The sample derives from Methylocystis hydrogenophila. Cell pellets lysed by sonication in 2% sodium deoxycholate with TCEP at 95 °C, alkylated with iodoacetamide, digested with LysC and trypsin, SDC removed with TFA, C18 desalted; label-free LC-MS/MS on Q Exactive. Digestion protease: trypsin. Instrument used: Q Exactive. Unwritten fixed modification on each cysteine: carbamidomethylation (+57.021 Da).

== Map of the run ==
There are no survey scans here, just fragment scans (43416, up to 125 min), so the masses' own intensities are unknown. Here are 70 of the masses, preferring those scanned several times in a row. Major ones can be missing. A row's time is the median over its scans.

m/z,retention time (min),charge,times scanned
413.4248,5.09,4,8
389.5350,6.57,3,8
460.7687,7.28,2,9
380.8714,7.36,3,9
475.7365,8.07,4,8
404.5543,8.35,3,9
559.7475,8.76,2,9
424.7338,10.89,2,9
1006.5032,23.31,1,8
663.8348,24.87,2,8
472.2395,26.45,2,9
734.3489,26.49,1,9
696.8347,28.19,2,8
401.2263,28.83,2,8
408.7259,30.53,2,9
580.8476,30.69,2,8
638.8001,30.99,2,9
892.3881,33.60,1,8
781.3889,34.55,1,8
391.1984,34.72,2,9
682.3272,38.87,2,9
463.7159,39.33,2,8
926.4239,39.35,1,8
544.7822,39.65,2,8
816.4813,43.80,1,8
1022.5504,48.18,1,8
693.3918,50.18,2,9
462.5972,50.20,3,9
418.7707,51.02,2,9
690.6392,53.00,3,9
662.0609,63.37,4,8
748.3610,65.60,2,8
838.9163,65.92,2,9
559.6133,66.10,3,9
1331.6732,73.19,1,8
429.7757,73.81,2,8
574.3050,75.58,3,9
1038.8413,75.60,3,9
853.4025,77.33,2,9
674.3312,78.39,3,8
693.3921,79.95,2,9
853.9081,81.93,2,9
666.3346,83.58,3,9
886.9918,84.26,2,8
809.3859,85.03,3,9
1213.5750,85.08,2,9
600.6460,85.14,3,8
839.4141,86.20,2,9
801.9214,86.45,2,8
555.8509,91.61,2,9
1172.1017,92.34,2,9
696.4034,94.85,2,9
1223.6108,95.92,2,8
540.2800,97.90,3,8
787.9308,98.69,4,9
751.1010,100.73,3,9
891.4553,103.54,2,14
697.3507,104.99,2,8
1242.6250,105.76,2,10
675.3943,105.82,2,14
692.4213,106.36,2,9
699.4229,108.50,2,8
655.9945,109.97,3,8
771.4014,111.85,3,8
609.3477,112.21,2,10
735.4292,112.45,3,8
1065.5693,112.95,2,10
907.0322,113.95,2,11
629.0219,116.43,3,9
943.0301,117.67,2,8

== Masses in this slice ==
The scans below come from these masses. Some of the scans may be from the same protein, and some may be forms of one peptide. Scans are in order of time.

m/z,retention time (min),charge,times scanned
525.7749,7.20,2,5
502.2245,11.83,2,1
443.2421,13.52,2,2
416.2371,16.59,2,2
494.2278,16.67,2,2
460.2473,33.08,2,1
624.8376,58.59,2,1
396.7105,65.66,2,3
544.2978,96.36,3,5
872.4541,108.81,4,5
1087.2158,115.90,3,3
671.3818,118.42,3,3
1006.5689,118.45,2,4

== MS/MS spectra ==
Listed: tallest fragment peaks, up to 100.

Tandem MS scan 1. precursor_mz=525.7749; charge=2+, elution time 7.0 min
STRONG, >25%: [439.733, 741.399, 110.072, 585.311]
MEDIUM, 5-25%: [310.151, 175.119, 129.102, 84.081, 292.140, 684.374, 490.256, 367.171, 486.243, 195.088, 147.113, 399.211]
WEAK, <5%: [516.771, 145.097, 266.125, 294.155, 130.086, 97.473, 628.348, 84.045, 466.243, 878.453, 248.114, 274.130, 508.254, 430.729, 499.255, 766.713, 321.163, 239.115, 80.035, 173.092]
Ion assignments:
110.072	immonium H
145.097	a2
173.092	b2
175.119	y1
195.088	int(HG)
239.115	int(TH)
292.140	b3-H2O
294.155	int(HGV)
310.151	b3
367.171	b4
399.211	y3
430.729	y8-H2O(2+)
439.733	y8(2+)
466.243	b5
490.256	y9(2+)
516.771	precursor-H2O(2+)
585.311	y5
684.374	y6
741.399	y7
878.453	y8
Matches:
- ATHGVSVSHR [0.99]

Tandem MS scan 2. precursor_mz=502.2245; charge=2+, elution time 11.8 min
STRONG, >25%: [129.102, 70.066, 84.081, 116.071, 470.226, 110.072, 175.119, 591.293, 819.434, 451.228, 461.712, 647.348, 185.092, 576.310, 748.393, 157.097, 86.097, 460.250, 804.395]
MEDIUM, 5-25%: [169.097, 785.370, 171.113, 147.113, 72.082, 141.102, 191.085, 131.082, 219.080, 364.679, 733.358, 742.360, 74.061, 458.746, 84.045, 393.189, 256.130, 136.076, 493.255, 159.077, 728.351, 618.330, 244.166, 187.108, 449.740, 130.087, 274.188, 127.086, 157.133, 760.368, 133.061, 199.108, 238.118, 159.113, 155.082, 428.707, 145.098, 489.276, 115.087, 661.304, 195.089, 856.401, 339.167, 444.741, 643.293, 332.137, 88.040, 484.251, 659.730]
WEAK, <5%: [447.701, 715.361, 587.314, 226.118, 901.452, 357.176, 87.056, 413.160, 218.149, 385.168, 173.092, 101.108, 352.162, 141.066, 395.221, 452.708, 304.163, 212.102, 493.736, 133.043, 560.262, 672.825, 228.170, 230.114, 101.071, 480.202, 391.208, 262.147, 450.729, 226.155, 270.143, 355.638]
Ion assignments: none
Matches: unassigned

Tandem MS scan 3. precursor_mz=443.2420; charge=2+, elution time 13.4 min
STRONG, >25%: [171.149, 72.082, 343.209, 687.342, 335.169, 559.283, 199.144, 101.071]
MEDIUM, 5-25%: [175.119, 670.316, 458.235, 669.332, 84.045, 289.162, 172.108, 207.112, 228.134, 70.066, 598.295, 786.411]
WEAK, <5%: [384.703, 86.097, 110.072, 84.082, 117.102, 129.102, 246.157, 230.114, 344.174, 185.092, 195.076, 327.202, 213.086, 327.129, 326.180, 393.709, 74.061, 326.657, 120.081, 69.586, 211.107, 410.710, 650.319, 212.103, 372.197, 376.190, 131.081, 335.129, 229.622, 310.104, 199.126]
Ion assignments:
70.066	immonium P
72.082	immonium V
74.061	immonium T
84.045	immonium Q-NH3
101.071	immonium Q
171.149	a2
175.119	y1
185.092	int(DP-CO)
199.144	b2
212.103	int(QT-H2O)
213.086	int(DP)
228.134	int(VQ)
229.622	y4(2+)
230.114	int(QT)
246.157	y2
326.180	y3-NH3
327.202	b3
335.169	y6-H2O(2+)
343.209	y3
344.174	y6(2+)
384.703	y7-H2O(2+)
393.709	y7(2+)
458.235	y4
559.283	y5
669.332	y6-H2O
670.316	y6-NH3
687.342	y6
786.411	y7
Matches:
- VVQTDPAR [0.99]

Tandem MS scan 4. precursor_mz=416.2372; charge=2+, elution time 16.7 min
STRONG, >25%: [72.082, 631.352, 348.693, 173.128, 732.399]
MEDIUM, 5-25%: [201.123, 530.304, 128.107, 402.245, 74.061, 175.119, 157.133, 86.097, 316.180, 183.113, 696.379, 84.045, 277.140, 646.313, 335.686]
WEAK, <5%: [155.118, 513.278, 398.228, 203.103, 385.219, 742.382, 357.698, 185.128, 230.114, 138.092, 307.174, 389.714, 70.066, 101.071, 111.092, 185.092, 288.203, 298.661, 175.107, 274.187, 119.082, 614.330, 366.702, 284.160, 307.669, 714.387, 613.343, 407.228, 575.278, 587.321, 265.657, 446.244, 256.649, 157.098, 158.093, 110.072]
Ion assignments:
72.082	immonium V
74.061	immonium T
84.045	immonium Q-NH3
86.097	immonium L/I
101.071	immonium Q
158.093	y1-NH3
173.128	a2
175.107	int(TT-CO)
175.119	y1
183.113	b2-H2O
185.092	int(TT-H2O)
201.123	b2
203.103	int(TT)
230.114	int(TQ)
265.657	y4(2+)
284.160	b3-H2O
288.203	y2
307.174	y5-H2O(2+)
307.669	y5-NH3(2+)
316.180	y5(2+)
357.698	y6-H2O(2+)
366.702	y6(2+)
385.219	y3-NH3
402.245	y3
407.228	precursor-H2O(2+)
513.278	y4-NH3
530.304	y4
613.343	y5-H2O
614.330	y5-NH3
631.352	y5
714.387	y6-H2O
732.399	y6
Matches:
- VTTQNLR [0.99]

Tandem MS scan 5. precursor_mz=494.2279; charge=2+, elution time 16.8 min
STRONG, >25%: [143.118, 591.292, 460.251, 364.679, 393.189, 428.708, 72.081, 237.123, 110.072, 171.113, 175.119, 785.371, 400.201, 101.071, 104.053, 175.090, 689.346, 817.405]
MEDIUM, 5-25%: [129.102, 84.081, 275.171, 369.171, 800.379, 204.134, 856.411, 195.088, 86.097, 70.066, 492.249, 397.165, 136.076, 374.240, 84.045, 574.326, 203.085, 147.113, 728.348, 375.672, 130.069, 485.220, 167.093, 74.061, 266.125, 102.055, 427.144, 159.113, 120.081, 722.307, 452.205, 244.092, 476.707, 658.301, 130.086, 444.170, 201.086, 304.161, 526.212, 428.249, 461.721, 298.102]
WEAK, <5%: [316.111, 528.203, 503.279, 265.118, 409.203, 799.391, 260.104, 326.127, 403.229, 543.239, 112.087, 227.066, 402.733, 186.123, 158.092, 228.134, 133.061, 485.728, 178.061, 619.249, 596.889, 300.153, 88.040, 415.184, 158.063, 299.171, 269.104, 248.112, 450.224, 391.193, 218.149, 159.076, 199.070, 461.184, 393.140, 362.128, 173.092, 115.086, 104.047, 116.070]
Ion assignments: none
Matches: unidentified

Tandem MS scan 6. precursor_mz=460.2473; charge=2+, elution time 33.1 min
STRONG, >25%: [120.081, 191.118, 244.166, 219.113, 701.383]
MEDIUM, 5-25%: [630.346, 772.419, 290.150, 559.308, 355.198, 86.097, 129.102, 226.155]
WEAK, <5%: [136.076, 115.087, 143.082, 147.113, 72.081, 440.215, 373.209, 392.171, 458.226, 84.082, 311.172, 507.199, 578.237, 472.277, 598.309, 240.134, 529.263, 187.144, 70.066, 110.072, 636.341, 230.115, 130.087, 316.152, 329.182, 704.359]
Ion assignments:
70.066	immonium P
72.081	immonium V
84.082	immonium K-NH3
115.087	int(AA-CO)
120.081	immonium F
129.102	y1-H2O
130.087	y1-NH3
143.082	int(AA)
147.113	y1
191.118	a2
219.113	b2
226.155	y2-H2O
230.115	int(AAS)
244.166	y2
290.150	b3
316.152	int(SVE)
329.182	int(AASV)
355.198	y3-H2O
373.209	y3
472.277	y4
559.308	y5
630.346	y6
701.383	y7
772.419	y8
Matches:
- FAAASVEPK [0.99]

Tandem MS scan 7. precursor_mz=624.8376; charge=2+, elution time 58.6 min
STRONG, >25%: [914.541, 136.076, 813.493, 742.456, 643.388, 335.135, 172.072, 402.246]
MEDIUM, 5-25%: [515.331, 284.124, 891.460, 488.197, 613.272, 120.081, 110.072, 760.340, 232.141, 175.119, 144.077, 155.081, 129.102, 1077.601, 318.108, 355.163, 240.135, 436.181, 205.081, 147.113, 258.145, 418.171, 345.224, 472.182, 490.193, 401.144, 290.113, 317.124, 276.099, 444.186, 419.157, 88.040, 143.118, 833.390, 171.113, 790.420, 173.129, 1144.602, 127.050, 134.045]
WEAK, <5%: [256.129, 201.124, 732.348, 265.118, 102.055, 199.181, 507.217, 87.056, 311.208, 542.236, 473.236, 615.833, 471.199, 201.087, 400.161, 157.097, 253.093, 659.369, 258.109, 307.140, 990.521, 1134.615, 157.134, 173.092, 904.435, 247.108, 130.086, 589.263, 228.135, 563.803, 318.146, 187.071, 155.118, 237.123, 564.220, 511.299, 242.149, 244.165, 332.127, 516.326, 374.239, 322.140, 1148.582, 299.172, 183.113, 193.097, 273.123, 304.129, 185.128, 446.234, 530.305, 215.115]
Ion assignments:
87.056	a1
136.076	immonium Y
143.118	int(AV-CO)
144.077	a2
155.081	int(TA-H2O)
171.113	int(AV)
172.072	b2
173.092	int(TA)
175.119	y1
215.115	y2-NH3
228.135	int(VQ)
232.141	y2
237.123	int(YT-CO)
242.149	int(QL)
247.108	int(YT-H2O)
265.118	int(YT)
299.172	int(AVQ)
304.129	int(GYT-H2O)
307.140	a3
317.124	b3-H2O
318.108	b3-NH3
322.140	int(GYT)
335.135	b3
345.224	y3
402.246	y4
418.171	b4-H2O
419.157	b4-NH3
436.181	b4
490.193	b5-NH3
507.217	b5
515.331	y5
530.305	y10-H2O(2+)
589.263	b6-NH3
615.833	precursor-H2O(2+)
643.388	y6
742.456	y7
813.493	y8
914.541	y9
1077.601	y10
1134.615	y11
Matches:
- NGYTAVQLGIGR [0.99]

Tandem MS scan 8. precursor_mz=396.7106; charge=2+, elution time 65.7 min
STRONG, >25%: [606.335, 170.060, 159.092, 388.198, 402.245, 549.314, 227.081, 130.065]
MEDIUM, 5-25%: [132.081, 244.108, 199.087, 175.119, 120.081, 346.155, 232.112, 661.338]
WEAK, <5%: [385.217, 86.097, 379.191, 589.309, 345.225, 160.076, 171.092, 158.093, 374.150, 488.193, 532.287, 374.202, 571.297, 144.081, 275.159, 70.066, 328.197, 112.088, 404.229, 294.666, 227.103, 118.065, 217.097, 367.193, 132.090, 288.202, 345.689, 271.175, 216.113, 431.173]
Ion assignments:
86.097	immonium L/I
112.088	immonium R-NH3
120.081	immonium F
158.093	y1-NH3
159.092	immonium W
175.119	y1
216.113	a2
244.108	b2
271.175	y2-NH3
275.159	y5(2+)
288.202	y2
328.197	y3-NH3
345.225	y3
385.217	y4-NH3
388.198	precursor-NH3(2+)
402.245	y4
532.287	y5-NH3
549.314	y5
589.309	y6-NH3
606.335	y6
Matches:
- WGFGGLR [0.99]

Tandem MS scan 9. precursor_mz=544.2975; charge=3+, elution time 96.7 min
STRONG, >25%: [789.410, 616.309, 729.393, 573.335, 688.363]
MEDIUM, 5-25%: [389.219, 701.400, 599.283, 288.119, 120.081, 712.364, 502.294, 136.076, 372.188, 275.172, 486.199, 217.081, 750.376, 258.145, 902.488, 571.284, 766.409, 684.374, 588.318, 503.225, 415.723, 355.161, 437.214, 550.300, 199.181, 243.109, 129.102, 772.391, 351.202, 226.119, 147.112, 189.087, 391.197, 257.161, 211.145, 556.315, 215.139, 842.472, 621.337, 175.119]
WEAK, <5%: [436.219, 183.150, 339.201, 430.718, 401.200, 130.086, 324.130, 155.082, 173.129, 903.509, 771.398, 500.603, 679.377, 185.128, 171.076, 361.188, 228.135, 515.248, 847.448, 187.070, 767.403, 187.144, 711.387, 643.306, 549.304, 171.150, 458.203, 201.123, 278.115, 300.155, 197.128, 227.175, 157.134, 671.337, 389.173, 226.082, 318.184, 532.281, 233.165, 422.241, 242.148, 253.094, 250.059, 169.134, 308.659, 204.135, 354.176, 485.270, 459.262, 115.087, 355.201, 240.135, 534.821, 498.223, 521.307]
Ion assignments: none
Matches: no reliable match

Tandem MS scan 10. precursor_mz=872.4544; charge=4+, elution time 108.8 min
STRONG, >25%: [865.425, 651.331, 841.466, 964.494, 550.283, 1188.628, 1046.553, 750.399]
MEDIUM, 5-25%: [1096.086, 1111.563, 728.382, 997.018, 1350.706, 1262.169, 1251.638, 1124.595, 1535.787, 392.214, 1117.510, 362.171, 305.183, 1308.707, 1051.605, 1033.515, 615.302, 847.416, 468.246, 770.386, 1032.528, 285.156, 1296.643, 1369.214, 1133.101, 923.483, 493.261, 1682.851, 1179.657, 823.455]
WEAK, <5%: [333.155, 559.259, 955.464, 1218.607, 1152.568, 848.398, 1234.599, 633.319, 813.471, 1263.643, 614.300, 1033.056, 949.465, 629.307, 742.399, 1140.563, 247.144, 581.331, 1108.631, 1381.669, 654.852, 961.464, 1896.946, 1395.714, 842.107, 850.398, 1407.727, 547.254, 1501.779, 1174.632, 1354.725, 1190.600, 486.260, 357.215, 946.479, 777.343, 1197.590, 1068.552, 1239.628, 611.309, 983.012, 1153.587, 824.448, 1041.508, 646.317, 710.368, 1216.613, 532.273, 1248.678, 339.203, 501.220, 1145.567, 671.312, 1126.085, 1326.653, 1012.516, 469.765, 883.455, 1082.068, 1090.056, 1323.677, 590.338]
Ion assignments:
247.144	int(FV)
285.156	int(VGQ)
305.183	y3
333.155	int(GQF)
339.203	b3-H2O
357.215	b3
362.171	int(FVD)
392.214	y4
468.246	b4-H2O
469.765	b8(2+)
486.260	b4
493.261	y5
501.220	int(EEEL)
532.273	y6-H2O
550.283	y6
581.331	b11-H2O(2+)
590.338	b11(2+)
611.309	y12-H2O(2+)
615.302	b5
633.319	y7-H2O
651.331	y7
654.852	b12(2+)
710.368	b6-H2O
728.382	b6
750.399	y8
813.471	a7
823.455	b7-H2O
824.448	b7-NH3
841.466	b7
847.416	y9-H2O
848.398	y9-NH3
865.425	y9
923.483	b17(2+)
946.479	y10-H2O
964.494	y10
997.018	b18(2+)
1032.528	b29(3+)
1033.515	y20(2+)
1046.553	b19(2+)
1051.605	b9
1090.056	y21(2+)
1096.086	b20(2+)
1108.631	b10
1111.563	y11
1124.595	b21(2+)
1145.567	y22-H2O(2+)
1179.657	b11
1188.628	b22(2+)
1218.607	y24(2+)
1239.628	y12
1262.169	b23(2+)
1296.643	y13
1308.707	b12
1323.677	y26(2+)
1369.214	b25(2+)
1395.714	y14
Matches:
- VKEEELLPIGAEITADHFVVGQFVDVTGTSTGK [0.99]

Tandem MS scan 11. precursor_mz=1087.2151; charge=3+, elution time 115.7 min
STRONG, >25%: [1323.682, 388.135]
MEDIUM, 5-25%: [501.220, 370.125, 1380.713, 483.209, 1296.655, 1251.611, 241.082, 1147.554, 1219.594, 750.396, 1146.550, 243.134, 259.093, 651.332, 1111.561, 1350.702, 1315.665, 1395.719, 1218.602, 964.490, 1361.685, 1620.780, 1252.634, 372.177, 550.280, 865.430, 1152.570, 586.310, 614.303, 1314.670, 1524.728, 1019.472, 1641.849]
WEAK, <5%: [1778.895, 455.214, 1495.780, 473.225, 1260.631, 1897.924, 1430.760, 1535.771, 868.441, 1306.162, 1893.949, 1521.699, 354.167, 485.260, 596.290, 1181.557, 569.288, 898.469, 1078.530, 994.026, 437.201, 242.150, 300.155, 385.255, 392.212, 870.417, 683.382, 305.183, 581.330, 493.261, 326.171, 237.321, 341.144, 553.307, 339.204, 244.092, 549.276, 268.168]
Against scan 10, the neutral mass is about 227.17 Da lighter. Recurring here: that scan's y8, y9, y10, y11, y13, y14, y24(2+) and y26(2+). Shifted by that mass: scan 10's b4 to 259.093 (b2 here), b5 to 388.135 (b3 here), b6 to 501.220 (b4 here), b7 to 614.303 (b5 here).
Ion assignments:
241.082	b2-H2O
242.150	int(IGA)
243.134	int(EL)
259.093	b2
268.168	int(PIG)
305.183	y3
326.171	y7(2+)
339.204	int(PIGA)
354.167	int(EEL-H2O)
370.125	b3-H2O
372.177	int(EEL)
388.135	b3
392.212	y4
473.225	a4
483.209	b4-H2O
485.260	int(EELL)
493.261	y5
501.220	b4
550.280	y6
581.330	int(PIGAEI)
586.310	a5
596.290	b5-H2O
614.303	b5
651.332	y7
750.396	y8
865.430	y9
964.490	y10
1111.561	y11
1218.602	y24(2+)
1296.655	y13
1314.670	y26-H2O(2+)
1323.682	y26(2+)
1395.719	y14
1641.849	y16
1778.895	y17
1893.949	y18
Matches:
- EEELLPIGAEITADHFVVGQFVDVTGTSTGK [0.99]

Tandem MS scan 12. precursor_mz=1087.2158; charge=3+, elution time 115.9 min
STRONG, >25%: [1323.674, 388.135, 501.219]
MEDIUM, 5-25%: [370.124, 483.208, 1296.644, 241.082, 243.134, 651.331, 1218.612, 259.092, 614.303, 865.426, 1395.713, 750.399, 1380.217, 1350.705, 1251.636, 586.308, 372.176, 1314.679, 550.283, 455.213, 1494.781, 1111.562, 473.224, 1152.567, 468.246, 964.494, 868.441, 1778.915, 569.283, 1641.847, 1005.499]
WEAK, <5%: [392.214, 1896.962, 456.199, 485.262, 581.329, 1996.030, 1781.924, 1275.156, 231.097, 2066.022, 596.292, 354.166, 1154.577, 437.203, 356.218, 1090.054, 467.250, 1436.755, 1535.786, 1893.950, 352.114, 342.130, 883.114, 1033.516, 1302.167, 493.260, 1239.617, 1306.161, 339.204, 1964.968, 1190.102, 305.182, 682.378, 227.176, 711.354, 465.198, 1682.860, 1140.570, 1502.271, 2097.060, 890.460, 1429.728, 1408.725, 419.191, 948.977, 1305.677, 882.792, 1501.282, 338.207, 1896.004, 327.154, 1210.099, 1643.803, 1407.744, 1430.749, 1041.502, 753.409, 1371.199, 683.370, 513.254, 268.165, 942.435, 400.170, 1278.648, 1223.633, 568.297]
The same precursor as scan 11 and at about the same time. The peaks in common include scan 11's y11, y13, y14, y16, y17, y18, y24(2+) and y26(2+).
Ion assignments:
227.176	int(LL)
231.097	a2
241.082	b2-H2O
243.134	int(EL)
259.092	b2
268.165	int(PIG)
305.182	y3
338.207	int(ELL-H2O)
339.204	int(PIGA)
354.166	int(EEL-H2O)
356.218	int(ELL)
370.124	b3-H2O
372.176	int(EEL)
388.135	b3
392.214	y4
468.246	int(PIGAE)
473.224	a4
483.208	b4-H2O
485.262	int(EELL)
493.260	y5
501.219	b4
550.283	y6
581.329	int(PIGAEI)
586.308	a5
596.292	b5-H2O
614.303	b5
651.331	y7
711.354	b6
750.399	y8
865.426	y9
964.494	y10
1033.516	y20(2+)
1090.054	y21(2+)
1111.562	y11
1154.577	y22(2+)
1190.102	y23(2+)
1210.099	y24-NH3(2+)
1218.612	y24(2+)
1239.617	y12
1275.156	y25(2+)
1296.644	y13
1314.679	y26-H2O(2+)
1323.674	y26(2+)
1371.199	y27-H2O(2+)
1380.217	y27(2+)
1395.713	y14
1436.755	y28(2+)
1494.781	y15
1501.282	y29(2+)
1641.847	y16
1778.915	y17
1893.950	y18
1964.968	y19
2066.022	y20
Matches:
- EEELLPIGAEITADHFVVGQFVDVTGTSTGK [0.99]

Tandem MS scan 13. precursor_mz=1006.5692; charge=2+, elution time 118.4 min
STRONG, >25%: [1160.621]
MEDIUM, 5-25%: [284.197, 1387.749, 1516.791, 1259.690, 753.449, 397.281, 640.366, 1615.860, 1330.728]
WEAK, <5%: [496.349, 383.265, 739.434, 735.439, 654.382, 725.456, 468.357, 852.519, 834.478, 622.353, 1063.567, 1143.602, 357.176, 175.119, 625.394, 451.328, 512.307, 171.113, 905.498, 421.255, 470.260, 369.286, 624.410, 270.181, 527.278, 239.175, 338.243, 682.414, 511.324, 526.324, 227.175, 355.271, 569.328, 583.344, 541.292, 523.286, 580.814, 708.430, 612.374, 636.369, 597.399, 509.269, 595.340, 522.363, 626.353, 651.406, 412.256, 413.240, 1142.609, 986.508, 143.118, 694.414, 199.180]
Ion assignments:
143.118	a2
171.113	b2
175.119	y1
199.180	int(LL-CO)
227.175	int(LL)
284.197	b3
357.176	int(VEGA)
369.286	a4
397.281	b4
421.255	y3
468.357	a5
496.349	b5
523.286	y10-H2O(2+)
580.814	y11(2+)
597.399	a6
625.394	b6
682.414	b7
725.456	a8
735.439	b8-H2O
753.449	b8
852.519	b9
905.498	y8
1063.567	y10
1142.609	y11-H2O
1143.602	y11-NH3
1160.621	y11
1259.690	y12
1330.728	y13
1387.749	y14
1516.791	y15
1615.860	y16
Matches:
- GLLLVEGAVPGTAGGWIFVR [0.99]

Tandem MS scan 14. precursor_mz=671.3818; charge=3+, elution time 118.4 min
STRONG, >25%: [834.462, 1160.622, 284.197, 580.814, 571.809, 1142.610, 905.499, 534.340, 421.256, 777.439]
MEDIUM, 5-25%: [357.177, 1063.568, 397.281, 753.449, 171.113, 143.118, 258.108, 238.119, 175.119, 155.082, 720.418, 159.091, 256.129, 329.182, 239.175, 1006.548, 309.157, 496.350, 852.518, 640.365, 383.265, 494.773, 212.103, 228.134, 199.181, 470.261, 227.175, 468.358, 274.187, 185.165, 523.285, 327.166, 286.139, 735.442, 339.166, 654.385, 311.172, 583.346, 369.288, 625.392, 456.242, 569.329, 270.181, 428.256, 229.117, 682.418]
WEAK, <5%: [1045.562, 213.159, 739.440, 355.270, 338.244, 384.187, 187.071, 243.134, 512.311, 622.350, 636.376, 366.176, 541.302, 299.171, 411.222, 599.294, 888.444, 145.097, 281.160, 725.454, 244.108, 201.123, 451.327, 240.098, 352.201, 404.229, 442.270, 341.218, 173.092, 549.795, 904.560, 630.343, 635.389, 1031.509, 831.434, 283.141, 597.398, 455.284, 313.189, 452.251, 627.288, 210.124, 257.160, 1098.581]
The same neutral mass as scan 13, at another charge and at about the same time. Recurring here: that scan's b8, b9, y1, y3, y8, y10, y11 and y11(2+).
Ion assignments:
143.118	a2
145.097	int(TA-CO)
155.082	int(PG)
159.091	immonium W
171.113	b2
173.092	int(TA)
175.119	y1
185.165	int(LV-CO)
187.071	int(EG)
199.181	int(LL-CO)
201.123	int(VE-CO)
213.159	int(LV)
227.175	int(LL)
228.134	int(GAV)
229.117	int(VE)
238.119	int(PGT-H2O)
240.098	int(EGA-H2O)
244.108	int(GW)
256.129	int(PGT)
257.160	y2-NH3
258.108	int(EGA)
274.187	y2
284.197	b3
286.139	int(VEG)
327.166	int(PGTA)
352.201	y5-NH3(2+)
357.177	int(VEGA)
369.288	a4
384.187	int(PGTAG)
397.281	b4
404.229	y3-NH3
421.256	y3
455.284	int(LLVE)
468.358	a5
494.773	y9-H2O(2+)
496.350	b5
523.285	y10-H2O(2+)
534.340	y4
571.809	y11-H2O(2+)
580.814	y11(2+)
597.398	a6
625.392	b6
630.343	y12(2+)
682.418	b7
720.418	y5
725.454	a8
735.442	b8-H2O
753.449	b8
777.439	y6
834.462	y7
852.518	b9
905.499	y8
1006.548	y9
1045.562	y10-H2O
1063.568	y10
1142.610	y11-H2O
1160.622	y11
Matches:
- GLLLVEGAVPGTAGGWIFVR [0.99]

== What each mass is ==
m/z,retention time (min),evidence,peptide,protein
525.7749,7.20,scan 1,ATHGVSVSHR,rplC
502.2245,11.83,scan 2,unknown,-
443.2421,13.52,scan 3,VVQTDPAR,rplC
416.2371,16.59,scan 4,VTTQNLR,rplC
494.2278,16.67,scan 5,unknown,-
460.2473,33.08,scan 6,FAAASVEPK,rplC
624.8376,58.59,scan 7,NGYTAVQLGIGR,rplC
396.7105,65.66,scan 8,WGFGGLR,rplC
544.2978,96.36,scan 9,unknown,-
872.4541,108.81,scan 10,VKEEELLPIGAEITADHFVVGQFVDVTGTSTGK,rplC
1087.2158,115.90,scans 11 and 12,EEELLPIGAEITADHFVVGQFVDVTGTSTGK,rplC
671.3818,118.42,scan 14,GLLLVEGAVPGTAGGWIFVR,rplC
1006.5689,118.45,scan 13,GLLLVEGAVPGTAGGWIFVR,rplC

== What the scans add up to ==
- Scans 1, 3, 4, 6, 7, 8, 10, 11, 12, 13 and 14: 9 peptides of Large ribosomal subunit protein uL3 (rplC, A0A3G8M6I9, Methylocystis rosea). These scans cover residues 44-55, 69-77, 85-117, 126-142 and 171-205 of its 245 residues.